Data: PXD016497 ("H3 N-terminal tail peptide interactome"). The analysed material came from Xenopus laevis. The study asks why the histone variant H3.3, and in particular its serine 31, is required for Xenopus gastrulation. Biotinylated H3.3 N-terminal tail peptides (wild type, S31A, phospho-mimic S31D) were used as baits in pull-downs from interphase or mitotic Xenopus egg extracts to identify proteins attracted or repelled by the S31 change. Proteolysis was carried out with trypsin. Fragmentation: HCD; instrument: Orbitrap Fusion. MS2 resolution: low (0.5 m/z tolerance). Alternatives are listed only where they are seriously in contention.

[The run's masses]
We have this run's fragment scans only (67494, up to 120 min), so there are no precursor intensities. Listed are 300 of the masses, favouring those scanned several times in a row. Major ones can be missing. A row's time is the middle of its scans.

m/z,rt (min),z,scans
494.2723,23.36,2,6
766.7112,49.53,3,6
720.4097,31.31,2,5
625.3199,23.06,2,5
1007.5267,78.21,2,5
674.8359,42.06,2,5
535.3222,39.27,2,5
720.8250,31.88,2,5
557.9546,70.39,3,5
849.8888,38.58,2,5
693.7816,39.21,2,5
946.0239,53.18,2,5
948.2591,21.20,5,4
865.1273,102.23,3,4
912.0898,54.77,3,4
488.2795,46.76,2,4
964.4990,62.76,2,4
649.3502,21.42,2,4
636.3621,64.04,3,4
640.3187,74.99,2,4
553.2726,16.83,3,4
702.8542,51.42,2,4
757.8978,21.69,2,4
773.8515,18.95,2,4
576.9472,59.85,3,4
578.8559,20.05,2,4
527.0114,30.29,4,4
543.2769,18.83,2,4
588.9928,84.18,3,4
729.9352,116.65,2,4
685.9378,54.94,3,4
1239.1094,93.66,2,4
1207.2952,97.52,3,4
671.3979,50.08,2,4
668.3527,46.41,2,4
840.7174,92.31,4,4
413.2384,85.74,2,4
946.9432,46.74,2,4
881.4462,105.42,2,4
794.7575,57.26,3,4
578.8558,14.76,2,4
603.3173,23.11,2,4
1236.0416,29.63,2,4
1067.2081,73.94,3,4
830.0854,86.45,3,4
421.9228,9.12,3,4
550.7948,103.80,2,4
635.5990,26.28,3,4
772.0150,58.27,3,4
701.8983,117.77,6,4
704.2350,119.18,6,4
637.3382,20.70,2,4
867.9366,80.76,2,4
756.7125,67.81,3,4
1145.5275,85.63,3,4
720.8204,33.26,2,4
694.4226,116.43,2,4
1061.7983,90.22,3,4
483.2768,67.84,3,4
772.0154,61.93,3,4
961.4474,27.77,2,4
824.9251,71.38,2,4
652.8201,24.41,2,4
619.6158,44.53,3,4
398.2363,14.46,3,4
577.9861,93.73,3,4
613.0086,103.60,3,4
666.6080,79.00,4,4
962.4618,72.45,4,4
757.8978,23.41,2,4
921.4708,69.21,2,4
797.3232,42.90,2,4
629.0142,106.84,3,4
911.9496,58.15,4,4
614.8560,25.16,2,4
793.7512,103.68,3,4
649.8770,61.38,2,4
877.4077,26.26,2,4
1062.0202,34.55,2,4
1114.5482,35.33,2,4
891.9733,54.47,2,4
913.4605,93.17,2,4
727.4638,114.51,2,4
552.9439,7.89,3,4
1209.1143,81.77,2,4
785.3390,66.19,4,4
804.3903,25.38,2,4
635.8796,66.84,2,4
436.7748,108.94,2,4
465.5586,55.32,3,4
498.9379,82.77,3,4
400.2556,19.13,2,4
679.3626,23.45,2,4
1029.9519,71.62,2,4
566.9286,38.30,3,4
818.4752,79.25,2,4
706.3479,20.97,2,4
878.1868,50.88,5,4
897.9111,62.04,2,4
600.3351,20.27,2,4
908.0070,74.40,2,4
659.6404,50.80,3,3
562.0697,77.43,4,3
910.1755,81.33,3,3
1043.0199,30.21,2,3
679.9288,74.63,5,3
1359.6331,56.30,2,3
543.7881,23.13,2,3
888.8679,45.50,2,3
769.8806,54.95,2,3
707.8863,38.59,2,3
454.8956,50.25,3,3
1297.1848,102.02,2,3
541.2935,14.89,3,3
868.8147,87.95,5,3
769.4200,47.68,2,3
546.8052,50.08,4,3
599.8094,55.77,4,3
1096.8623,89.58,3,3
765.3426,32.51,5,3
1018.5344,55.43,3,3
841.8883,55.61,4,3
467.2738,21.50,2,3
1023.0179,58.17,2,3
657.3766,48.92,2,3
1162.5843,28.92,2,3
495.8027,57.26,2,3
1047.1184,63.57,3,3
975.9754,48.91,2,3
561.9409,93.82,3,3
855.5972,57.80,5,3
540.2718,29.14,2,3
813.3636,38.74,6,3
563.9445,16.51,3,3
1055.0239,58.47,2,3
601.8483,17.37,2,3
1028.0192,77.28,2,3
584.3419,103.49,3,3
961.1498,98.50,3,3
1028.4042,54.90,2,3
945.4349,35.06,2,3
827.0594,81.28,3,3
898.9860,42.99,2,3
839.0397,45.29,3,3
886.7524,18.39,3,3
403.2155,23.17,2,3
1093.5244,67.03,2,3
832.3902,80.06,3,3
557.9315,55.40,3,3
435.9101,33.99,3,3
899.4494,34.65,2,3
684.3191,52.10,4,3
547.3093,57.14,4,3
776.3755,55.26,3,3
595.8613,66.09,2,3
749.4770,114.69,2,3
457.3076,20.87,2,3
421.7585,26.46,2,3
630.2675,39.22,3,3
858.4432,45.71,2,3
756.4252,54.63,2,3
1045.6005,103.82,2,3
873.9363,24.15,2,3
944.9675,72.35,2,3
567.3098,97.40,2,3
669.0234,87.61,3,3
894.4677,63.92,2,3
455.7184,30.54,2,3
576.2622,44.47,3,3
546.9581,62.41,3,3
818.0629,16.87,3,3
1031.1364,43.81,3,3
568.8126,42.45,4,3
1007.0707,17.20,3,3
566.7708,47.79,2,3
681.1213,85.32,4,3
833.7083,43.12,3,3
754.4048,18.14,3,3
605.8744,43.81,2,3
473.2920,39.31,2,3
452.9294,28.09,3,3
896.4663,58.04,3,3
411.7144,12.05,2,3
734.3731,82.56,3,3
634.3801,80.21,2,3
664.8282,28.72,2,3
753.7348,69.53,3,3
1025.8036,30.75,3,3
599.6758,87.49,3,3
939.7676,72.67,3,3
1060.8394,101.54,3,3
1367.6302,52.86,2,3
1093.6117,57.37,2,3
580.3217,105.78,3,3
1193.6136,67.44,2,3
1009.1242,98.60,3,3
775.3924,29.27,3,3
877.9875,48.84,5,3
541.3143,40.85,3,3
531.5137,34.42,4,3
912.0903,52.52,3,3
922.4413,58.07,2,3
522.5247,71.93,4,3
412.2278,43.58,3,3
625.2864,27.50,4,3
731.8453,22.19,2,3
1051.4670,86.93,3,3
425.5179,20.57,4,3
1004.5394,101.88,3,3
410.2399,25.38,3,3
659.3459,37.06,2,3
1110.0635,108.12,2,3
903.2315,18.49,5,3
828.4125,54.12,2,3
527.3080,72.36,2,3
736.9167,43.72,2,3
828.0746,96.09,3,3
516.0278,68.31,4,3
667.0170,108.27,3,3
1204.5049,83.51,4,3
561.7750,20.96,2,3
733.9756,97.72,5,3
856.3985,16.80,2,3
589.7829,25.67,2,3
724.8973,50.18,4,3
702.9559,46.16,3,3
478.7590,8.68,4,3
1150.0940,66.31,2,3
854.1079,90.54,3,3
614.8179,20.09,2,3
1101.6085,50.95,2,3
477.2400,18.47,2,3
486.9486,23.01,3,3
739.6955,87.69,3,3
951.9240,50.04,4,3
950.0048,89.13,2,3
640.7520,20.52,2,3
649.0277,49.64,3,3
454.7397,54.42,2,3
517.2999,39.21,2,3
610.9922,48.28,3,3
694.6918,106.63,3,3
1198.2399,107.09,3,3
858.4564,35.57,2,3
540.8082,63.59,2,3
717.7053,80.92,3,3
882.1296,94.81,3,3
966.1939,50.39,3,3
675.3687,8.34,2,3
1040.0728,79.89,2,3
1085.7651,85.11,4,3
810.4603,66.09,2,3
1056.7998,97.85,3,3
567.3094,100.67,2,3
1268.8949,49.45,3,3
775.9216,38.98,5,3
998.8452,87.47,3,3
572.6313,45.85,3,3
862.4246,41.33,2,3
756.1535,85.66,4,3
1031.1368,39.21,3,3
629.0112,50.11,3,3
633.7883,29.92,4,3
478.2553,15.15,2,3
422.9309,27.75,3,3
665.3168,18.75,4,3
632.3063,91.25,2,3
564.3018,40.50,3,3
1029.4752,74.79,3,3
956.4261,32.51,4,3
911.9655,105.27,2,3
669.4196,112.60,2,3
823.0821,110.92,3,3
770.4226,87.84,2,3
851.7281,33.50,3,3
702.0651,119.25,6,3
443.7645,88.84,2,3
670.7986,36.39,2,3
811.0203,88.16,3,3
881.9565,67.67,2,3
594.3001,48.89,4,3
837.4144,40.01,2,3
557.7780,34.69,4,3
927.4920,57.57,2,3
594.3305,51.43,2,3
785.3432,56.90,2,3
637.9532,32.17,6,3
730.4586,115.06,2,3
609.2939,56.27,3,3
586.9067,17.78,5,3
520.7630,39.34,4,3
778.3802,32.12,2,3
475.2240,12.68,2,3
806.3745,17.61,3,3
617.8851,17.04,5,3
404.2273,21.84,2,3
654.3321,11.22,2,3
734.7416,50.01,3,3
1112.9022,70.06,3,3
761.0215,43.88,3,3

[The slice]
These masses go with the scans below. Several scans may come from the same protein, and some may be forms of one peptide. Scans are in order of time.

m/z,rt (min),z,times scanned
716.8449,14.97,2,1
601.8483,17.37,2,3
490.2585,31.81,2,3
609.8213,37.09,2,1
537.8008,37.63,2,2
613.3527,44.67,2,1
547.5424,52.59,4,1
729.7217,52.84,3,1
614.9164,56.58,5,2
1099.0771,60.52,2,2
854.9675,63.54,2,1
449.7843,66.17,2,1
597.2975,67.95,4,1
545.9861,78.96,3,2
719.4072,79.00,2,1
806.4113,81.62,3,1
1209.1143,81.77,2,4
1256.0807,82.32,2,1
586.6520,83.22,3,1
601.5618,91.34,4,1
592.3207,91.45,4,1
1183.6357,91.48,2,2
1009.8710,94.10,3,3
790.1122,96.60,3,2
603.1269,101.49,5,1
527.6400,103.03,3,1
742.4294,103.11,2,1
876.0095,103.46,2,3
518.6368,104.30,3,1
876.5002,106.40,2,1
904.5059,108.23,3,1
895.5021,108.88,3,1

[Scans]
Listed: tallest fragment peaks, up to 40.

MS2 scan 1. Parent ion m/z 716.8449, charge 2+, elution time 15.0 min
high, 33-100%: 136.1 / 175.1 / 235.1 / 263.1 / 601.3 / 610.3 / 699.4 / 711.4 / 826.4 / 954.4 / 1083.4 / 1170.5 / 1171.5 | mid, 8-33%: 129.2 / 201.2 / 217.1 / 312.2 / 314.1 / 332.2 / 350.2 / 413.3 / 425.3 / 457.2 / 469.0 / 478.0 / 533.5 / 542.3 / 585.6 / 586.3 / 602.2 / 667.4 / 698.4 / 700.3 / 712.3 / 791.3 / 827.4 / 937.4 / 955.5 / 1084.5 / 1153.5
Suggested sequence: VYSEQDTGQIHR
ID confidence: secure, 99%
Ions assigned: [(175.1, "y1"), (312.2, "y2"), (425.3, "y3"), (610.3, "y5"), (711.4, "y6"), (826.4, "y7"), (954.4, "y8"), (478.0, "y8^2"), (1083.4, "y9"), (542.3, "y9^2"), (1170.5, "y10"), (585.6, "y10^2"), (667.4, "y11^2"), (263.1, "b2"), (350.2, "b3"), (937.4, "y8-NH3"), (1153.5, "y10-NH3"), (332.2, "b3-H2O"), (235.1, "a2"), (136.1, "imm. Y"), (712.3, "y6 iso1"), (827.4, "y7 iso1"), (955.5, "y8 iso1"), (1084.5, "y9 iso1"), (1171.5, "y10 iso1")]

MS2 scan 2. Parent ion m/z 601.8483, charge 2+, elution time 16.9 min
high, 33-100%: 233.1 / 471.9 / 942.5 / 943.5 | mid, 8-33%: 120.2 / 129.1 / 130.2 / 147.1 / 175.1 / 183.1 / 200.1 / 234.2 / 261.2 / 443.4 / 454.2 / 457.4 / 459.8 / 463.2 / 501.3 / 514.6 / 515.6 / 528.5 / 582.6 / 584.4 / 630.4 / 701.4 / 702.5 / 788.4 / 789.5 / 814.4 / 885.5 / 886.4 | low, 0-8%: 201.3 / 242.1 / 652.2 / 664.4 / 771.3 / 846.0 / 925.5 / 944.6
Suggested sequence: FIGPSAEVVRK
ID confidence: secure, 99%
Ions assigned: [(147.1, "y1"), (501.3, "y4"), (630.4, "y5"), (701.4, "y6"), (788.4, "y7"), (885.5, "y8"), (443.4, "y8^2"), (942.5, "y9"), (471.9, "y9^2"), (528.5, "y10^2"), (261.2, "b2"), (129.1, "y1-H2O"), (771.3, "y7-NH3"), (925.5, "y9-NH3"), (233.1, "a2"), (789.5, "y7 iso1"), (943.5, "y9 iso1")]

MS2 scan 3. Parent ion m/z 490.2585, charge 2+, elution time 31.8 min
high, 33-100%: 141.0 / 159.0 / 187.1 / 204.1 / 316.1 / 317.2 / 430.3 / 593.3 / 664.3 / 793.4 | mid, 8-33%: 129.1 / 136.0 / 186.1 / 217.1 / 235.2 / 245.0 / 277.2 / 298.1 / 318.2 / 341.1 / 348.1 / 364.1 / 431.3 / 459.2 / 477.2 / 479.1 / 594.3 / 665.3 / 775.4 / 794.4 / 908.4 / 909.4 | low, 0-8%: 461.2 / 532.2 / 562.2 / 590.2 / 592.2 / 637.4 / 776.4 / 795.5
Suggested sequence: ADEAYLIGK
ID confidence: secure, 99%
Ions assigned: [(204.1, "y2"), (317.2, "y3"), (430.3, "y4"), (593.3, "y5"), (664.3, "y6"), (793.4, "y7"), (908.4, "y8"), (187.1, "b2"), (316.1, "b3"), (129.1, "y1-H2O"), (186.1, "y2-H2O"), (775.4, "y7-H2O"), (298.1, "b3-H2O"), (532.2, "b5-H2O"), (159.0, "a2"), (136.0, "imm. Y"), (431.3, "y4 iso1"), (594.3, "y5 iso1")]

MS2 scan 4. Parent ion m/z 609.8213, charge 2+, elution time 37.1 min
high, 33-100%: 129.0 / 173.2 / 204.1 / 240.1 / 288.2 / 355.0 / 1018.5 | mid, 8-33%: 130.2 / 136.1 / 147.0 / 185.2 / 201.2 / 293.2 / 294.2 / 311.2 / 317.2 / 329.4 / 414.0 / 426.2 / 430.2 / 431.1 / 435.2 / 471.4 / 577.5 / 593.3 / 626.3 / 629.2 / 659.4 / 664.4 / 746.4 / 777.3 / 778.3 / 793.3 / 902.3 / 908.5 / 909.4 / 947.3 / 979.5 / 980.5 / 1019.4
Compared with scan 3, this peptide measures about 239.13 Da heavier. Shared peaks include that scan's y2, y3, y4, y5, y6, y7 and y8. Shifted by that mass: scan 3's b2 to 426.2 (b4 here).
Suggested sequence: (pyro)-QKADEAYLIGK
ID confidence: secure, 99%
Ions assigned: [(147.0, "y1"), (204.1, "y2"), (317.2, "y3"), (430.2, "y4"), (593.3, "y5"), (664.4, "y6"), (793.3, "y7"), (908.5, "y8"), (979.5, "y9"), (240.1, "b2"), (311.2, "b3"), (426.2, "b4"), (626.3, "b6"), (902.3, "b8"), (129.0, "y1-H2O"), (293.2, "b3-H2O"), (294.2, "b3-NH3"), (136.1, "imm. Y"), (980.5, "y9 iso1")]

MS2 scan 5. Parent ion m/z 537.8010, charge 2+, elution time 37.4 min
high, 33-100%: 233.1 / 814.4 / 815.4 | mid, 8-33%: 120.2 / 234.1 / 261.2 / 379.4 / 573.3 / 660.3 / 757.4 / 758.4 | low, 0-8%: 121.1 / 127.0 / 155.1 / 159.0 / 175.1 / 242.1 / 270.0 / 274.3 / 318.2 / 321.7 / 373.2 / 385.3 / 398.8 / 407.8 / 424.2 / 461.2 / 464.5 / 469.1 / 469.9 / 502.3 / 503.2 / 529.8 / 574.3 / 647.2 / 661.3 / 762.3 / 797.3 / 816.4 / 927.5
Relative to scan 2, this peptide measures about 128.09 Da lighter. The peaks in common include scan 2's b2. Moved by the same mass, divided by the ion's charge: scan 2's y4 to 373.2 (y3 here), y7 to 660.3 (y6 here), y8 to 757.4 (y7 here), y8^2 to 379.4 (y7^2 here), y9 to 814.4 (y8 here).
Suggested sequence: FIGPSAEVVR
ID confidence: secure, 99%
Ions assigned: [(175.1, "y1"), (274.3, "y2"), (373.2, "y3"), (660.3, "y6"), (757.4, "y7"), (379.4, "y7^2"), (814.4, "y8"), (407.8, "y8^2"), (927.5, "y9"), (464.5, "y9^2"), (261.2, "b2"), (318.2, "b3"), (797.3, "y8-NH3"), (233.1, "a2"), (573.3, "y5 or b6"), (661.3, "y6 iso1"), (758.4, "y7 iso1"), (815.4, "y8 iso1")]

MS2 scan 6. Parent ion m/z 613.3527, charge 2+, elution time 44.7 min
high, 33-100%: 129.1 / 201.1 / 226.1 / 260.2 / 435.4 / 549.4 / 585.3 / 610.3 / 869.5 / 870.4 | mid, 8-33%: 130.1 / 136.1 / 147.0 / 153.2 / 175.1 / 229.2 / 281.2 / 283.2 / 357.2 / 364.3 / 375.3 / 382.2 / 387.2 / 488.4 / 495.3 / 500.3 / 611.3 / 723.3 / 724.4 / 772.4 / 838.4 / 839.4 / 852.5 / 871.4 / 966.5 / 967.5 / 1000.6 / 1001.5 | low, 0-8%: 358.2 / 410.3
Suggested sequence: GAPMPGKVIDIK
ID confidence: secure, 99%
Ions assigned: [(147.0, "y1"), (260.2, "y2"), (375.3, "y3"), (488.4, "y4"), (772.4, "y7"), (387.2, "y7^2"), (869.5, "y8"), (435.4, "y8^2"), (1000.6, "y9"), (549.4, "y10^2"), (585.3, "y11^2"), (129.1, "b2"), (226.1, "b3"), (966.5, "b10"), (852.5, "y8-NH3"), (357.2, "b4 or y3-H2O"), (967.5, "b10 iso1")]

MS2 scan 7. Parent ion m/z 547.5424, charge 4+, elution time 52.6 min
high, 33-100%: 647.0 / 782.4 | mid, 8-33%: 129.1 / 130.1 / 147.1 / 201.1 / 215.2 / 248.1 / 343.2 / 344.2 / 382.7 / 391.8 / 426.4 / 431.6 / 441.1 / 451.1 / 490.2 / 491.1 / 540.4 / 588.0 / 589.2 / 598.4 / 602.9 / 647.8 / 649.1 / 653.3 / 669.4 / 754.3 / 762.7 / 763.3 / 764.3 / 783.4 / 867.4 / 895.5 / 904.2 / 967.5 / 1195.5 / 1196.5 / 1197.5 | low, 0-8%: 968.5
Suggested sequence: IEGRPGATLPPMDFSKLETK
ID confidence: secure, 99%
Ions assigned: [(147.1, "y1"), (248.1, "y2"), (490.2, "y4"), (967.5, "y8"), (1195.5, "y10"), (598.4, "y10^2"), (647.0, "y11^2"), (431.6, "y11^3"), (649.1, "y18^3"), (782.4, "b8"), (391.8, "b8^2"), (895.5, "b9"), (129.1, "y1-H2O"), (764.3, "b8-H2O"), (215.2, "a2"), (867.4, "a9"), (754.3, "a8 or y13^2"), (783.4, "b8 iso1"), (1196.5, "y10 iso1")]

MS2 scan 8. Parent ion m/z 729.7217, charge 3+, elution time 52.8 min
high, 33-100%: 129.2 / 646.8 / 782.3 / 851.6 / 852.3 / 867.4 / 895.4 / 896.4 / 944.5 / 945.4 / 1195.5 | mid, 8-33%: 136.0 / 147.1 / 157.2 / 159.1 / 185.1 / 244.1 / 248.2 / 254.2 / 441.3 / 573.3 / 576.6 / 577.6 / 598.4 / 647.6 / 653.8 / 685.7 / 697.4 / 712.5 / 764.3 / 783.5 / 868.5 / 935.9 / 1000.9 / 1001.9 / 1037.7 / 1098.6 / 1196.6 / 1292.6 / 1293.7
The same neutral mass as scan 7, at another charge and at about the same time. Recurring here: that scan's b8, b9, y1, y2, y10, y10^2 and y11^2.
Suggested sequence: IEGRPGATLPPMDFSKLETK
ID confidence: probable, 90%
Ions assigned: [(147.1, "y1"), (248.2, "y2"), (1098.6, "y9"), (1195.5, "y10"), (598.4, "y10^2"), (1292.6, "y11"), (646.8, "y11^2"), (944.5, "y17^2"), (1037.7, "y19^2"), (782.3, "b8"), (895.4, "b9"), (129.2, "y1-H2O"), (764.3, "b8-H2O"), (867.4, "a9"), (935.9, "y17-NH3^2 or y17-H2O^2"), (783.5, "b8 iso1"), (896.4, "b9 iso1"), (1196.6, "y10 iso1"), (1293.7, "y11 iso1")]

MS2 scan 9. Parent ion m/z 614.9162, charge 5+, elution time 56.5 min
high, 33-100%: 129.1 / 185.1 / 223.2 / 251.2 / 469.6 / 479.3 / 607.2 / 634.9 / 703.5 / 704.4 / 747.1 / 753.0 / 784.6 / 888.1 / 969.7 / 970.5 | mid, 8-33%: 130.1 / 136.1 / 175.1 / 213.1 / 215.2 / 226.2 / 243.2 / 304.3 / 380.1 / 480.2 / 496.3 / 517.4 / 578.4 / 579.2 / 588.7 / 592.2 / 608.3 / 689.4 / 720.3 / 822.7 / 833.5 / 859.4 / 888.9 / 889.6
Suggested sequence: HIEVQILGDKYGNVVHLYERDCSVQR
ID confidence: secure, 99%
Ions assigned: [(175.1, "y1"), (592.2, "y5"), (578.4, "y9^2"), (634.9, "y10^2"), (753.0, "y12^2"), (859.4, "y14^2"), (888.1, "y15^2"), (969.7, "y16^2"), (251.2, "b2"), (380.1, "b3"), (479.3, "b4"), (607.2, "b5"), (304.3, "b5^2"), (720.3, "b6"), (223.2, "a2"), (689.4, "y17^3 or y6-H2O"), (703.5, "y11^2 or b6-NH3"), (833.5, "b7 or b15^2"), (136.1, "imm. Y"), (480.2, "b4 iso1"), (608.3, "b5 iso1")]

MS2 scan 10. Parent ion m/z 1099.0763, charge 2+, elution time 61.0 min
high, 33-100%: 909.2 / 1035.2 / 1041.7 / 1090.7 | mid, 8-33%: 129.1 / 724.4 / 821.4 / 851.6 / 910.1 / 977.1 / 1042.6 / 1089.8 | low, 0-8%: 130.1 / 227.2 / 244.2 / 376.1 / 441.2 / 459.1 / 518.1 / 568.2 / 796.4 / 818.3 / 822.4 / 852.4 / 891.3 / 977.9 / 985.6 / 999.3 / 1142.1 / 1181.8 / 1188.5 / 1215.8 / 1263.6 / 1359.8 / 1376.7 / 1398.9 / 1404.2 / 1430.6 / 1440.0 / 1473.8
Suggested sequence: DLPRIEGRPGATLPPMDFSK
ID confidence: probable, 90%
Ions assigned: [(821.4, "y7"), (1035.2, "y9"), (1041.7, "y19^2"), (1263.6, "b12"), (1376.7, "b13"), (851.6, "b16^2"), (909.2, "b17^2"), (129.1, "y1-H2O"), (1359.8, "b13-NH3"), (724.4, "b6 or y6"), (1089.8, "parent-H2O^2"), (822.4, "y7 iso1")]

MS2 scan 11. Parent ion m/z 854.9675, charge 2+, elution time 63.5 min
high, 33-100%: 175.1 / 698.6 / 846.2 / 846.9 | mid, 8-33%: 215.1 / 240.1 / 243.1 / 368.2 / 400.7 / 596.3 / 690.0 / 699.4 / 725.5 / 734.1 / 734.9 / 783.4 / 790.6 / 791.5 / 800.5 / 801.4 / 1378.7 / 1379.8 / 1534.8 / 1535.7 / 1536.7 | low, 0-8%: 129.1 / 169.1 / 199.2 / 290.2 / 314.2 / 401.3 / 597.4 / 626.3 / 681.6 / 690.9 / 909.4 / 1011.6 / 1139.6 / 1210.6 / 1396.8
Suggested sequence: EIAPAAQLDLQLRDR
ID confidence: secure, 99%
Ions assigned: [(175.1, "y1"), (290.2, "y2"), (800.5, "y6"), (698.6, "y12^2"), (734.1, "y13^2"), (790.6, "y14^2"), (243.1, "b2"), (314.2, "b3"), (681.6, "b7"), (909.4, "b9"), (1534.8, "b14"), (783.4, "y6-NH3"), (1011.6, "y8-NH3"), (1139.6, "y9-NH3"), (1210.6, "y10-NH3"), (1378.7, "y12-NH3"), (215.1, "a2"), (846.2, "parent-H2O^2"), (846.9, "parent-NH3^2"), (801.4, "y6 iso1"), (1379.8, "y12-NH3 iso1")]

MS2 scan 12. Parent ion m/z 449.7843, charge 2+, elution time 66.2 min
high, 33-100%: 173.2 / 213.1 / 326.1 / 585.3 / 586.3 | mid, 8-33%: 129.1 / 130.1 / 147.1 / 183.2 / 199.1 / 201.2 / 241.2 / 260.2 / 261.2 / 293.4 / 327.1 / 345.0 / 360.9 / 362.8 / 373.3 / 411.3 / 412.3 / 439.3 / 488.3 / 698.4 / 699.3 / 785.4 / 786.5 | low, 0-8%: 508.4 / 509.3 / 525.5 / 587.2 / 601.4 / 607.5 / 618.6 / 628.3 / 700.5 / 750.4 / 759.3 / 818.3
Suggested sequence: LSIPDIIK
ID confidence: secure, 99%
Ions assigned: [(147.1, "y1"), (260.2, "y2"), (373.3, "y3"), (488.3, "y4"), (585.3, "y5"), (293.4, "y5^2"), (698.4, "y6"), (785.4, "y7"), (201.2, "b2"), (411.3, "b4"), (129.1, "y1-H2O"), (183.2, "b2-H2O"), (508.4, "b5-H2O"), (173.2, "a2"), (586.3, "y5 iso1"), (699.3, "y6 iso1")]

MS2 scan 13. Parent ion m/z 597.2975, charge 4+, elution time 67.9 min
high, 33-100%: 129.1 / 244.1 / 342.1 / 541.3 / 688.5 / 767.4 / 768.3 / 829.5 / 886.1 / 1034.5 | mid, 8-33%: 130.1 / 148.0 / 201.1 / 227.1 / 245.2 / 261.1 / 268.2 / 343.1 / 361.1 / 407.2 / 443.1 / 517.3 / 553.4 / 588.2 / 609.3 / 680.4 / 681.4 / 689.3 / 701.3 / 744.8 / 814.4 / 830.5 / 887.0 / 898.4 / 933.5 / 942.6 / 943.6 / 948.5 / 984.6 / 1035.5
Suggested sequence: LKGKYDDITPEDIMSAAMYPK
ID confidence: probable, 90%
Ions assigned: [(244.1, "y2"), (407.2, "y3"), (609.3, "y5"), (680.4, "y6"), (767.4, "y7"), (898.4, "y8"), (933.5, "b8"), (1034.5, "b9"), (688.5, "b12^2"), (744.8, "b13^2"), (129.1, "y1-H2O"), (227.1, "y2-NH3"), (768.3, "y7 iso1"), (1035.5, "b9 iso1")]

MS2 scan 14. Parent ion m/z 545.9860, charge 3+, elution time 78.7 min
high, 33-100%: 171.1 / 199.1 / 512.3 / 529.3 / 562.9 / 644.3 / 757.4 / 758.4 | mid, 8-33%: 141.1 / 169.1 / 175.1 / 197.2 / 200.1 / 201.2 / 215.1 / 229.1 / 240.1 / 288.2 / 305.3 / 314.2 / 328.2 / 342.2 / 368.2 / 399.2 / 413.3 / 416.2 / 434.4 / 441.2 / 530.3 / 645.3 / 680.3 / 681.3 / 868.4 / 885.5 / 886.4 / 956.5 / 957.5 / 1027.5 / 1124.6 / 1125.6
Suggested sequence: VVEIAPAAQLDLQLR
ID confidence: secure, 99%
Ions assigned: [(175.1, "y1"), (288.2, "y2"), (416.2, "y3"), (529.3, "y4"), (644.3, "y5"), (757.4, "y6"), (885.5, "y7"), (956.5, "y8"), (1027.5, "y9"), (1124.6, "y10"), (562.9, "y10^2"), (199.1, "b2"), (328.2, "b3"), (441.2, "b4"), (512.3, "b5"), (305.3, "b6^2"), (680.3, "b7"), (399.2, "y3-NH3"), (868.4, "y7-NH3"), (434.4, "y7-H2O^2"), (171.1, "a2"), (413.3, "a4"), (530.3, "y4 iso1"), (645.3, "y5 iso1"), (758.4, "y6 iso1"), (886.4, "y7 iso1"), (957.5, "y8 iso1"), (1125.6, "y10 iso1")]

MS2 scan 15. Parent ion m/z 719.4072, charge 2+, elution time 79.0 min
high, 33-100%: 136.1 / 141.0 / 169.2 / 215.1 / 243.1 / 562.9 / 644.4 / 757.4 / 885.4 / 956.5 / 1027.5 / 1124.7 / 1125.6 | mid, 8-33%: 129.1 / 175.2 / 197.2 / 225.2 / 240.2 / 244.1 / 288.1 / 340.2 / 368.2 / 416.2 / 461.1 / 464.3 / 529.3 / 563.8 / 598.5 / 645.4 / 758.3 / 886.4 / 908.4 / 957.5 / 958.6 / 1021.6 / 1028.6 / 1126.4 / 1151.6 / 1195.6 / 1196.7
Relative to scan 14, this peptide measures about 198.14 Da lighter. Recurring here: scan 14's y4, y5, y6, y7, y8, y9, y10 and y10^2. Shifted by that mass: scan 14's b4 to 243.1 (b2 here).
Suggested sequence: EIAPAAQLDLQLR
ID confidence: secure, 99%
Ions assigned: [(175.2, "y1"), (288.1, "y2"), (416.2, "y3"), (529.3, "y4"), (644.4, "y5"), (757.4, "y6"), (885.4, "y7"), (956.5, "y8"), (1027.5, "y9"), (1124.7, "y10"), (562.9, "y10^2"), (1195.6, "y11"), (598.5, "y11^2"), (243.1, "b2"), (225.2, "b2-H2O"), (464.3, "b5-H2O"), (215.1, "a2"), (645.4, "y5 iso1"), (758.3, "y6 iso1"), (957.5, "y8 iso1"), (1028.6, "y9 iso1"), (1125.6, "y10 iso1"), (1196.7, "y11 iso1")]

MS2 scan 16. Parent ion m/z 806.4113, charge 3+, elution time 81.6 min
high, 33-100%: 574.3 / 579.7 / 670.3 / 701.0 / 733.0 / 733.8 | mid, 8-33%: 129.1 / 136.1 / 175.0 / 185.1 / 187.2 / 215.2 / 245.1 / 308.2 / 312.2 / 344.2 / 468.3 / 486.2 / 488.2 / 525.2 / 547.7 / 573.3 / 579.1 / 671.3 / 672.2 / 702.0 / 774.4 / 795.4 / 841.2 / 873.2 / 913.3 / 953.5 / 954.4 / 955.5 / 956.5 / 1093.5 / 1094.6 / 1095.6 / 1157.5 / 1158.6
Suggested sequence: ASPSSVDPVIPPIPM(ox)NEPPPGFR
ID confidence: probable, 90%
Ions assigned: [(175.0, "y1"), (573.3, "y5"), (670.3, "y6"), (913.3, "y8"), (1157.5, "y10"), (579.7, "y10^2"), (733.0, "y13^2"), (953.5, "b10"), (574.3, "b12^2"), (671.3, "y6 iso1"), (954.4, "b10 iso1"), (1158.6, "y10 iso1")]

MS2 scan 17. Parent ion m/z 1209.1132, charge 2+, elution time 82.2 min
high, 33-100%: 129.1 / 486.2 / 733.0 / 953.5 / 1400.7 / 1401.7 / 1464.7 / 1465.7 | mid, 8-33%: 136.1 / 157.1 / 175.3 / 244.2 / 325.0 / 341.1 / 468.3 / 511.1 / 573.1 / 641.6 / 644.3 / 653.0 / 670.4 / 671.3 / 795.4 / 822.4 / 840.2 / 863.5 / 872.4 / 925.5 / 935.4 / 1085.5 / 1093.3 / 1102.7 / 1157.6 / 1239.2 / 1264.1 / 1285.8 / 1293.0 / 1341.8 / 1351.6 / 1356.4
Same neutral mass as scan 16, at another charge. The peaks in common include scan 16's b10, y1, y6, y10 and y13^2.
Suggested sequence: ASPSSVDPVIPPIPM(ox)NEPPPGFR
ID confidence: probable, 90%
Ions assigned: [(175.3, "y1"), (670.4, "y6"), (1157.6, "y10"), (1464.7, "y13"), (733.0, "y13^2"), (644.3, "b7"), (953.5, "b10"), (157.1, "y1-H2O"), (822.4, "b9-H2O"), (925.5, "a10"), (1465.7, "y13 iso1")]

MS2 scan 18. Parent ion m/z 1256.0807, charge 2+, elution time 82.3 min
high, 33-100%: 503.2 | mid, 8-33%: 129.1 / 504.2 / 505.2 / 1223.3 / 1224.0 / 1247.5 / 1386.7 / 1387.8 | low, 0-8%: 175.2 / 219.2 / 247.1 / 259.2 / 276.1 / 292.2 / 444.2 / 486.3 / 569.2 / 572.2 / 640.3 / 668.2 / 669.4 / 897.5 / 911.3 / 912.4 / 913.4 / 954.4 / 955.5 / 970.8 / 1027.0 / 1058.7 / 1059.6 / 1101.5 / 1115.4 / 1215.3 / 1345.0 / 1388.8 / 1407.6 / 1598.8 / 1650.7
Suggested sequence: VFEEYKDFGTQFGPVEC(diox)LNTR
ID confidence: favoured, 75%
Also possible: anything else - outside chance, 25%
Ions assigned: [(175.2, "y1"), (276.1, "y2"), (503.2, "y4"), (247.1, "b2"), (505.2, "b4"), (668.2, "b5"), (911.3, "b7"), (1115.4, "b9"), (259.2, "y2-NH3"), (486.3, "y4-NH3"), (219.2, "a2"), (640.3, "a5"), (504.2, "y4 iso1")]

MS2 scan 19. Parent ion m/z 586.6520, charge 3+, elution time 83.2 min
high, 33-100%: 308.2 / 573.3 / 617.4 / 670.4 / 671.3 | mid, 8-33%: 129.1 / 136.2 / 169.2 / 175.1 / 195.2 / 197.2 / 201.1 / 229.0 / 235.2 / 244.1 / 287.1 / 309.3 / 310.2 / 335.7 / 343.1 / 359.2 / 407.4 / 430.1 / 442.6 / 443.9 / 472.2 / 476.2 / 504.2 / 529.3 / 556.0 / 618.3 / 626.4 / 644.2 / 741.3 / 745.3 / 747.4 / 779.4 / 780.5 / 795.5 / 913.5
Against scan 16, this peptide measures about 659.28 Da lighter. Shared peaks include that scan's y1, y5, y6 and y8.
Suggested sequence: PVIPPIPMNEPPPGFR
ID confidence: secure, 99%
Ions assigned: [(175.1, "y1"), (476.2, "y4"), (573.3, "y5"), (287.1, "y5^2"), (670.4, "y6"), (335.7, "y6^2"), (913.5, "y8"), (197.2, "b2"), (310.2, "b3"), (407.4, "b4"), (504.2, "b5"), (617.4, "b6"), (169.2, "a2"), (618.3, "b6 iso1"), (671.3, "y6 iso1")]

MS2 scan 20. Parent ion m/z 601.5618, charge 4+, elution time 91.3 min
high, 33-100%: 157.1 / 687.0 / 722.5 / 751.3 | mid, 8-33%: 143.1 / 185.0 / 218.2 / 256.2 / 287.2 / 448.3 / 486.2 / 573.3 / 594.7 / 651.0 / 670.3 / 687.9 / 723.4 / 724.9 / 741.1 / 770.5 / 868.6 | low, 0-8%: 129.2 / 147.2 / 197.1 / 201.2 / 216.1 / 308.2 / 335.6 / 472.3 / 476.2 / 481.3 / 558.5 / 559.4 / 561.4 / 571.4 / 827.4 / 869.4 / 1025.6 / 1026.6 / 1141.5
Suggested sequence: ASPSSVDPVIPPIPMNEPPPGFR at M+2
ID confidence: probable, 90%
Ions assigned: [(476.2, "y4"), (573.3, "y5"), (287.2, "y5^2"), (670.3, "y6"), (335.6, "y6^2"), (1141.5, "y10"), (571.4, "y10^2"), (724.9, "y13^2"), (256.2, "b3"), (741.1, "b8"), (157.1, "y1-H2O"), (1026.6, "y9-H2O")]

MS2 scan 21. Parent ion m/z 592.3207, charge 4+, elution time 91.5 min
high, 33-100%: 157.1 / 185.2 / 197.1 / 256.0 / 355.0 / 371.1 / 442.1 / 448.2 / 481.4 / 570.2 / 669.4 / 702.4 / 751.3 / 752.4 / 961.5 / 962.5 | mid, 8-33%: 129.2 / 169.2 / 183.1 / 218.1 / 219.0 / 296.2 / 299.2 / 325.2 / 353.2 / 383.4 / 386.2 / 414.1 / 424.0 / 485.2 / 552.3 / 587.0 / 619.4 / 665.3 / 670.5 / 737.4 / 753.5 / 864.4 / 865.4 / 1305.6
Suggested sequence: AIAVSAGVPVVPGTDAPISCLTEAK
ID confidence: secure, 99%
Ions assigned: [(218.1, "y2"), (448.2, "y4"), (751.3, "y7"), (864.4, "y8"), (961.5, "y9"), (481.4, "y9^2"), (1305.6, "y13"), (185.2, "b2"), (256.0, "b3"), (355.0, "b4"), (442.1, "b5"), (570.2, "b7"), (669.4, "b8"), (865.4, "b10"), (552.3, "b7-H2O"), (157.1, "a2"), (485.2, "a6"), (670.5, "b8 iso1"), (752.4, "y7 iso1"), (962.5, "y9 iso1")]

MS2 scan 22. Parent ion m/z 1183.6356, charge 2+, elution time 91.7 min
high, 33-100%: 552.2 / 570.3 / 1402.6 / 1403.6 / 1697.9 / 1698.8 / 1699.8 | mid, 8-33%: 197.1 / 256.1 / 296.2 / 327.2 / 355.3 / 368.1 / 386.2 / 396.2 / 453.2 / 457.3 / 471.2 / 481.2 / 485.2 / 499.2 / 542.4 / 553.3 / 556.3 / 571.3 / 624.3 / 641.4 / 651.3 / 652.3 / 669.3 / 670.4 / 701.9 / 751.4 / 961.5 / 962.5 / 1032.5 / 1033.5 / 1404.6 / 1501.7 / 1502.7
The same neutral mass as scan 21, at another charge and at about the same time. Shared peaks include that scan's b3, b4, b7, b8 and y9.
Suggested sequence: AIAVSAGVPVVPGTDAPISCLTEAK
ID confidence: probable, 90%
Ions assigned: [(961.5, "y9"), (1032.5, "y10"), (1402.6, "y14"), (701.9, "y14^2"), (1501.7, "y15"), (1697.9, "y17"), (256.1, "b3"), (355.3, "b4"), (570.3, "b7"), (669.3, "b8"), (552.2, "b7-H2O"), (651.3, "b8-H2O"), (327.2, "a4"), (485.2, "a6"), (542.4, "a7"), (641.4, "a8"), (751.4, "y7 or y15^2"), (553.3, "b7-H2O iso1"), (571.3, "b7 iso1"), (670.4, "b8 iso1"), (962.5, "y9 iso1"), (1033.5, "y10 iso1"), (1403.6, "y14 iso1"), (1502.7, "y15 iso1"), (1698.8, "y17 iso1")]

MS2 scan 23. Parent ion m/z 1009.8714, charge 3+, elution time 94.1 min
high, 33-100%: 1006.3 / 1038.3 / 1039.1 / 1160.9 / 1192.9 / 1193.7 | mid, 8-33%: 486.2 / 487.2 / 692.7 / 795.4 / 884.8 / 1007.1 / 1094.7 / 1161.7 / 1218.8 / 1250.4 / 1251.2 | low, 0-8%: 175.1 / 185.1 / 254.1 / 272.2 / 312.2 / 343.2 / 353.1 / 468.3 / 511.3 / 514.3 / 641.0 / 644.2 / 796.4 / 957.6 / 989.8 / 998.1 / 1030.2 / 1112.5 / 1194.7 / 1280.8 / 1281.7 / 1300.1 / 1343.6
Against scan 16, this peptide measures about 610.38 Da heavier. Shared peaks include scan 16's y1. Moved by the same mass, divided by the ion's charge: that scan's y6 to 1280.8 (y11 here), y10^2 to 884.8 (y15^2 here), y13^2 to 1038.3 (y18^2 here).
Suggested sequence: ASPSSVDPVIPPIPM(ox)NEPPPGFRDILLR
ID confidence: probable, 90%
Ions assigned: [(175.1, "y1"), (514.3, "y4"), (1280.8, "y11"), (641.0, "y11^2"), (884.8, "y15^2"), (1038.3, "y18^2"), (692.7, "y18^3"), (1094.7, "y19^2"), (1192.9, "y21^2"), (795.4, "y21^3"), (1250.4, "y22^2"), (1300.1, "y23^2"), (1343.6, "y24^2"), (343.2, "b4"), (644.2, "b7"), (511.3, "b6-H2O"), (1281.7, "y11 iso1")]

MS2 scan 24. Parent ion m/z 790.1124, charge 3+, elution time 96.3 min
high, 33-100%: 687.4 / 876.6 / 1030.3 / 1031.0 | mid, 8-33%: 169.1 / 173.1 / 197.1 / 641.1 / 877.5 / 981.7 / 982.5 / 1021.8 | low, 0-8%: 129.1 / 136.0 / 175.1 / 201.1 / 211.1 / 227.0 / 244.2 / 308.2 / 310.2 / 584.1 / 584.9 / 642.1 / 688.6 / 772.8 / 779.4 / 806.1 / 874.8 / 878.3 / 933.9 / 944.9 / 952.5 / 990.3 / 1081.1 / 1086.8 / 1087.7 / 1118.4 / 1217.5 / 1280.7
Relative to scan 19, this peptide measures about 610.38 Da heavier. Recurring here: that scan's b2, b3 and y1. Moved by the same mass, divided by the ion's charge: scan 19's y6 to 1280.7 (y11 here), y6^2 to 641.1 (y11^2 here).
Suggested sequence: PVIPPIPMNEPPPGFRDILLR
ID confidence: probable, 90%
Ions assigned: [(175.1, "y1"), (201.1, "y3^2"), (1280.7, "y11"), (641.1, "y11^2"), (876.6, "y15^2"), (981.7, "y17^2"), (1030.3, "y18^2"), (687.4, "y18^3"), (197.1, "b2"), (310.2, "b3"), (169.1, "a2")]

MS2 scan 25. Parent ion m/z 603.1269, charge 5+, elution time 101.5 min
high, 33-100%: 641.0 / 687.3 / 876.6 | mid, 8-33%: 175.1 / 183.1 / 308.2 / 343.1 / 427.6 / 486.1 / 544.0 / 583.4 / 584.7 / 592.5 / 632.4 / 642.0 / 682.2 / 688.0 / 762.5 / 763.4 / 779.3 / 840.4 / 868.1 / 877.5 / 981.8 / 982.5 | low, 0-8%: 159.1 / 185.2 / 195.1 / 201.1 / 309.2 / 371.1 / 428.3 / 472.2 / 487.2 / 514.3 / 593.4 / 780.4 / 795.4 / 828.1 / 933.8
Against scan 23, the neutral mass is about 15.99 Da lighter. The peaks in common include that scan's b4, y1, y4 and y11^2. Shifted by that mass, divided by the ion's charge: that scan's y15^2 to 876.6, y18^3 to 687.3.
Suggested sequence: ASPSSVDPVIPPIPMNEPPPGFRDILLR
ID confidence: secure, 99%
Ions assigned: [(175.1, "y1"), (201.1, "y3^2"), (514.3, "y4"), (544.0, "y9^2"), (592.5, "y10^2"), (641.0, "y11^2"), (762.5, "y13^2"), (828.1, "y14^2"), (876.6, "y15^2"), (584.7, "y15^3"), (981.8, "y17^2"), (687.3, "y18^3"), (159.1, "b2"), (343.1, "b4"), (840.4, "b9")]

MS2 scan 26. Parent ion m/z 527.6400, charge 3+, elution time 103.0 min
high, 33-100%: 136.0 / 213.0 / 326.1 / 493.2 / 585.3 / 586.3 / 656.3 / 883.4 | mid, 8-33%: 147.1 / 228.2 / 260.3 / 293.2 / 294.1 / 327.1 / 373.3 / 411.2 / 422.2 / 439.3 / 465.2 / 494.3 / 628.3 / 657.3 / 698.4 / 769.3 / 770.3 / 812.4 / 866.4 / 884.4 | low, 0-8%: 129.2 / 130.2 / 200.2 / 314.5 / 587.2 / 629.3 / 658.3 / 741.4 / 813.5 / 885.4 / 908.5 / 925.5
Suggested sequence: PPVQAYLNIPDIIK
ID confidence: secure, 99%
Ions assigned: [(147.1, "y1"), (260.3, "y2"), (373.3, "y3"), (585.3, "y5"), (293.2, "y5^2"), (698.4, "y6"), (812.4, "y7"), (925.5, "y8"), (422.2, "b4"), (493.2, "b5"), (656.3, "b6"), (769.3, "b7"), (883.4, "b8"), (908.5, "y8-NH3"), (465.2, "a5"), (628.3, "a6"), (741.4, "a7"), (136.0, "imm. Y"), (494.3, "b5 iso1"), (586.3, "y5 iso1"), (657.3, "b6 iso1"), (770.3, "b7 iso1"), (813.5, "y7 iso1"), (884.4, "b8 iso1")]

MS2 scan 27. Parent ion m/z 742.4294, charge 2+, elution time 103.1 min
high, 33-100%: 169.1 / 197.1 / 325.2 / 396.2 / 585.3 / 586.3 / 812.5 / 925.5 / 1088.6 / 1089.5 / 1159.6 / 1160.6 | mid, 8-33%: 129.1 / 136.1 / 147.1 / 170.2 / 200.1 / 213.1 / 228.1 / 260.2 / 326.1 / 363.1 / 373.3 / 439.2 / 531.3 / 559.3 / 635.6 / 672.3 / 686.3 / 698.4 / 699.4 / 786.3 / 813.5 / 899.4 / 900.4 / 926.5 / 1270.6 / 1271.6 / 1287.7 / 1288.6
Compared with scan 26, this peptide measures about 97.05 Da lighter. Recurring here: scan 26's y1, y2, y3, y5, y6, y7 and y8. Moved by the same mass: scan 26's b4 to 325.2 (b3 here), b5 to 396.2 (b4 here), b6 to 559.3 (b5 here), b7 to 672.3 (b6 here), b8 to 786.3 (b7 here).
Suggested sequence: PVQAYLNIPDIIK
ID confidence: secure, 99%
Ions assigned: [(147.1, "y1"), (260.2, "y2"), (373.3, "y3"), (585.3, "y5"), (698.4, "y6"), (812.5, "y7"), (925.5, "y8"), (1088.6, "y9"), (1159.6, "y10"), (1287.7, "y11"), (197.1, "b2"), (325.2, "b3"), (396.2, "b4"), (559.3, "b5"), (672.3, "b6"), (786.3, "b7"), (899.4, "b8"), (129.1, "y1-H2O"), (1270.6, "y11-NH3"), (635.6, "y11-H2O^2"), (169.1, "a2"), (531.3, "a5"), (136.1, "imm. Y"), (586.3, "y5 iso1"), (699.4, "y6 iso1"), (813.5, "y7 iso1"), (900.4, "b8 iso1"), (926.5, "y8 iso1"), (1089.5, "y9 iso1"), (1160.6, "y10 iso1"), (1271.6, "y11-NH3 iso1"), (1288.6, "y11 iso1")]

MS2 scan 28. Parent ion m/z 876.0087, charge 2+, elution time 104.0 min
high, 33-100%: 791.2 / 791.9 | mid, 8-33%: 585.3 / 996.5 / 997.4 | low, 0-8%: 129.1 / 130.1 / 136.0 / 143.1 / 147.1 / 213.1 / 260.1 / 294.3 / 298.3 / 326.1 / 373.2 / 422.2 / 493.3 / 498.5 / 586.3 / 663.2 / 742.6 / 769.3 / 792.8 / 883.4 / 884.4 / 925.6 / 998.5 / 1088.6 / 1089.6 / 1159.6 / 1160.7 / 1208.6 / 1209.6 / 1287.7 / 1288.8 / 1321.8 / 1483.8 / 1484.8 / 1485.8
Relative to scan 26, this peptide measures about 170.10 Da heavier. The peaks in common include that scan's y1, y2, y3, y5 and y8.
Suggested sequence: GLPPVQAYLNIPDIIK
ID confidence: secure, 99%
Ions assigned: [(147.1, "y1"), (260.1, "y2"), (373.2, "y3"), (585.3, "y5"), (925.6, "y8"), (1088.6, "y9"), (1159.6, "y10"), (1287.7, "y11"), (1483.8, "y13"), (742.6, "y13^2"), (791.2, "y14^2"), (129.1, "y1-H2O"), (143.1, "a2"), (136.0, "imm. Y"), (586.3, "y5 iso1"), (1089.6, "y9 iso1"), (1160.7, "y10 iso1"), (1288.8, "y11 iso1"), (1484.8, "y13 iso1")]

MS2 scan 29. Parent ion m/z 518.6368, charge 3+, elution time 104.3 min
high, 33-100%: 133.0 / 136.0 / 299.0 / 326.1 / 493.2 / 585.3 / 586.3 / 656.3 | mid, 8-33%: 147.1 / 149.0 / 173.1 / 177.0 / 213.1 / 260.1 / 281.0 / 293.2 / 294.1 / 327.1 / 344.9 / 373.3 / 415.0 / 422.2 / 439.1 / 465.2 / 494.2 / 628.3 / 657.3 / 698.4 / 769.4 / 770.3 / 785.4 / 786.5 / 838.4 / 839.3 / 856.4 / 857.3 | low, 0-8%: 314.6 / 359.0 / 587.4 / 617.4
Against scan 12, this peptide measures about 655.33 Da heavier. Recurring here: that scan's y1, y2, y3, y5, y5^2, y6 and y7. Shifted by that mass: scan 12's b2 to 856.4 (b8 here).
Suggested sequence: PPVQAYLSIPDIIK
ID confidence: secure, 99%
Ions assigned: [(147.1, "y1"), (260.1, "y2"), (373.3, "y3"), (585.3, "y5"), (293.2, "y5^2"), (698.4, "y6"), (785.4, "y7"), (422.2, "b4"), (493.2, "b5"), (656.3, "b6"), (769.4, "b7"), (856.4, "b8"), (177.0, "b2-H2O"), (838.4, "b8-H2O"), (465.2, "a5"), (628.3, "a6"), (136.0, "imm. Y"), (494.2, "b5 iso1"), (586.3, "y5 iso1"), (657.3, "b6 iso1"), (770.3, "b7 iso1"), (786.5, "y7 iso1"), (839.3, "b8-H2O iso1"), (857.3, "b8 iso1")]

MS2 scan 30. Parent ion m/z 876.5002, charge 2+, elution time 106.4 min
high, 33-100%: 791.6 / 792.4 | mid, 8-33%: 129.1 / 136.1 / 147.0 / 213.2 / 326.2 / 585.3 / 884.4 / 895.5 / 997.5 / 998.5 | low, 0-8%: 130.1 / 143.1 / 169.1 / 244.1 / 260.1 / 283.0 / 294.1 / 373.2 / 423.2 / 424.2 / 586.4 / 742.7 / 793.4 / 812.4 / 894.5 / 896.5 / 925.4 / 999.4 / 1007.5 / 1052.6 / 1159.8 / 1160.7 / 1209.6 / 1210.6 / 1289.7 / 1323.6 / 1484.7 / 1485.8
Compared with scan 28, the neutral mass is about 0.98 Da heavier. The peaks in common include that scan's y1, y2, y3, y5, y8 and y14^2.
Suggested sequence: GLPPVQ(deam)AYLNIPDIIK
ID confidence: probable, 90%
Ions assigned: [(147.0, "y1"), (260.1, "y2"), (373.2, "y3"), (585.3, "y5"), (812.4, "y7"), (925.4, "y8"), (1484.7, "y13"), (791.6, "y14^2"), (129.1, "y1-H2O"), (143.1, "a2"), (136.1, "imm. Y"), (586.4, "y5 iso1")]

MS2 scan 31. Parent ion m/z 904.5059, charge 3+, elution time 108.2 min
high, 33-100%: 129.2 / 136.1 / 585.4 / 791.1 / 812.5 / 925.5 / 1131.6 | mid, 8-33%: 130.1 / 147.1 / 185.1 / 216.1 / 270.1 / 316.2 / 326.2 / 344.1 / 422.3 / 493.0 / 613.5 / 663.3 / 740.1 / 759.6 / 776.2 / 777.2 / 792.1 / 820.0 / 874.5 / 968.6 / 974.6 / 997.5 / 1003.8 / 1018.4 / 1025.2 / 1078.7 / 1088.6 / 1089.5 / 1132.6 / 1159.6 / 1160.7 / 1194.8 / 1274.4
Relative to scan 28, the neutral mass is about 960.49 Da heavier. Shared peaks include that scan's y1, y5, y8, y9, y10 and y14^2.
Suggested sequence: ADEAYLIGKGLPPVQAYLNIPDIIK
ID confidence: probable, 90%
Ions assigned: [(147.1, "y1"), (585.4, "y5"), (812.5, "y7"), (925.5, "y8"), (1088.6, "y9"), (1159.6, "y10"), (791.1, "y14^2"), (968.6, "y18^2"), (1025.2, "y19^2"), (316.2, "b3"), (663.3, "b6"), (1018.4, "b10"), (1131.6, "b11"), (129.2, "y1-H2O"), (1274.4, "b24-H2O^2"), (136.1, "imm. Y"), (1089.5, "y9 iso1"), (1132.6, "b11 iso1")]

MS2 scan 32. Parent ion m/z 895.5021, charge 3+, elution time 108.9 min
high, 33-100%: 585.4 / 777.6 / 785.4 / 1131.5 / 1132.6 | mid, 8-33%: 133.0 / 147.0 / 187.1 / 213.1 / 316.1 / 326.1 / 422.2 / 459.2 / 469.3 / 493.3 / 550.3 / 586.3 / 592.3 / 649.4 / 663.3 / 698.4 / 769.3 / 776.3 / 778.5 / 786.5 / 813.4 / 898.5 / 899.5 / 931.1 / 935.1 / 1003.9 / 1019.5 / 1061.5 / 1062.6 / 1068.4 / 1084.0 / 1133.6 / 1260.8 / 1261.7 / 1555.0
Relative to scan 29, the neutral mass is about 1130.60 Da heavier. The peaks in common include that scan's y1, y5, y6 and y7.
Suggested sequence: ADEAYLIGKGLPPVQAYLSIPDIIK
ID confidence: secure, 99%
Ions assigned: [(147.0, "y1"), (585.4, "y5"), (698.4, "y6"), (785.4, "y7"), (898.5, "y8"), (1061.5, "y9"), (1132.6, "y10"), (777.6, "y14^2"), (1068.4, "y20^2"), (187.1, "b2"), (316.1, "b3"), (550.3, "b5"), (776.3, "b7"), (1131.5, "b11"), (663.3, "b6 or b13^2"), (1260.8, "y11 or b24-H2O^2"), (786.5, "y7 iso1"), (899.5, "y8 iso1"), (1062.6, "y9 iso1"), (1133.6, "y10 iso1")]

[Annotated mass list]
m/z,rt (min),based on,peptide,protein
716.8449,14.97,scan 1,VYSEQDTGQIHR,Pyruvate carboxylase (A0A1L8GCZ4)
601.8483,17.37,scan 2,FIGPSAEVVRK,a variant or close relative of Pyruvate carboxylase (A0A1L8GCZ4)
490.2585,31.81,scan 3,ADEAYLIGK,Pyruvate carboxylase (A0A1L8GCZ4)
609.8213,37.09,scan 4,(pyro)-QKADEAYLIGK,Pyruvate carboxylase (A0A1L8GCZ4)
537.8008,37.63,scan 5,FIGPSAEVVR,a variant or close relative of Pyruvate carboxylase (A0A1L8GCZ4)
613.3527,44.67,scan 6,GAPMPGKVIDIK,a variant or close relative of Pyruvate carboxylase (A0A1L8GCZ4)
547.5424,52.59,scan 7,IEGRPGATLPPMDFSKLETK,a variant or close relative of Pyruvate carboxylase (A0A1L8GCZ4)
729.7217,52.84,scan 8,IEGRPGATLPPMDFSKLETK,a variant or close relative of Pyruvate carboxylase (A0A1L8GCZ4)
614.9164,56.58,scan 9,HIEVQILGDKYGNVVHLYERDCSVQR,a variant or close relative of Pyruvate carboxylase (A0A1L8GCZ4)
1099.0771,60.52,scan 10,DLPRIEGRPGATLPPMDFSK,a variant or close relative of Pyruvate carboxylase (A0A1L8GCZ4)
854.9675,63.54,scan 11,EIAPAAQLDLQLRDR,a variant or close relative of Pyruvate carboxylase (A0A1L8GCZ4)
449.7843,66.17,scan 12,LSIPDIIK,a variant or close relative of Pyruvate carboxylase (A0A1L8GCZ4)
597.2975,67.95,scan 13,LKGKYDDITPEDIMSAAMYPK,a variant or close relative of Pyruvate carboxylase (A0A1L8GCZ4)
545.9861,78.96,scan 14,VVEIAPAAQLDLQLR,a variant or close relative of Pyruvate carboxylase (A0A1L8GCZ4)
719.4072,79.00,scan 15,EIAPAAQLDLQLR,a variant or close relative of Pyruvate carboxylase (A0A1L8GCZ4)
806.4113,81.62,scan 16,ASPSSVDPVIPPIPM(ox)NEPPPGFR,a variant or close relative of Pyruvate carboxylase (A0A1L8GCZ4)
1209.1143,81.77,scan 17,ASPSSVDPVIPPIPM(ox)NEPPPGFR,a variant or close relative of Pyruvate carboxylase (A0A1L8GCZ4)
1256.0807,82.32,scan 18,VFEEYKDFGTQFGPVEC(diox)LNTR (uncertain),"a variant or close relative of Pyruvate carboxylase (A0A1L8GCZ4), if the peptide is right"
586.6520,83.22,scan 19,PVIPPIPMNEPPPGFR,a variant or close relative of Pyruvate carboxylase (A0A1L8GCZ4)
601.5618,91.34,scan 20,ASPSSVDPVIPPIPMNEPPPGFR at M+2,a variant or close relative of Pyruvate carboxylase (A0A1L8GCZ4)
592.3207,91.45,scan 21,AIAVSAGVPVVPGTDAPISCLTEAK,a variant or close relative of Pyruvate carboxylase (A0A1L8GCZ4)
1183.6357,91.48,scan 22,AIAVSAGVPVVPGTDAPISCLTEAK,a variant or close relative of Pyruvate carboxylase (A0A1L8GCZ4)
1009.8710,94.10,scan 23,ASPSSVDPVIPPIPM(ox)NEPPPGFRDILLR,a variant or close relative of Pyruvate carboxylase (A0A1L8GCZ4)
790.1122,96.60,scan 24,PVIPPIPMNEPPPGFRDILLR,a variant or close relative of Pyruvate carboxylase (A0A1L8GCZ4)
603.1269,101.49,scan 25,ASPSSVDPVIPPIPMNEPPPGFRDILLR,a variant or close relative of Pyruvate carboxylase (A0A1L8GCZ4)
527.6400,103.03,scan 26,PPVQAYLNIPDIIK,Pyruvate carboxylase (A0A1L8GCZ4)
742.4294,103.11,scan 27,PVQAYLNIPDIIK,Pyruvate carboxylase (A0A1L8GCZ4)
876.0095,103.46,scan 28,GLPPVQAYLNIPDIIK,Pyruvate carboxylase (A0A1L8GCZ4)
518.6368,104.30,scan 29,PPVQAYLSIPDIIK,a variant or close relative of Pyruvate carboxylase (A0A1L8GCZ4)
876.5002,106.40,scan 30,GLPPVQ(deam)AYLNIPDIIK,Pyruvate carboxylase (A0A1L8GCZ4)
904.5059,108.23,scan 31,ADEAYLIGKGLPPVQAYLNIPDIIK,Pyruvate carboxylase (A0A1L8GCZ4)
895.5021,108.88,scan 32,ADEAYLIGKGLPPVQAYLSIPDIIK,a variant or close relative of Pyruvate carboxylase (A0A1L8GCZ4)

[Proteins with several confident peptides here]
- Scans 1, 2, 3, 4, 5, 6, 7, 8, 9, 10, 11, 12, 13, 14, 15, 16, 17, 19, 20, 21, 22, 23, 24, 25, 26, 27, 28, 29, 30, 31 and 32: 25 peptides of Pyruvate carboxylase (LOC108715122, A0A1L8GCZ4) or of its close relatives. Scan 18 may belong here too.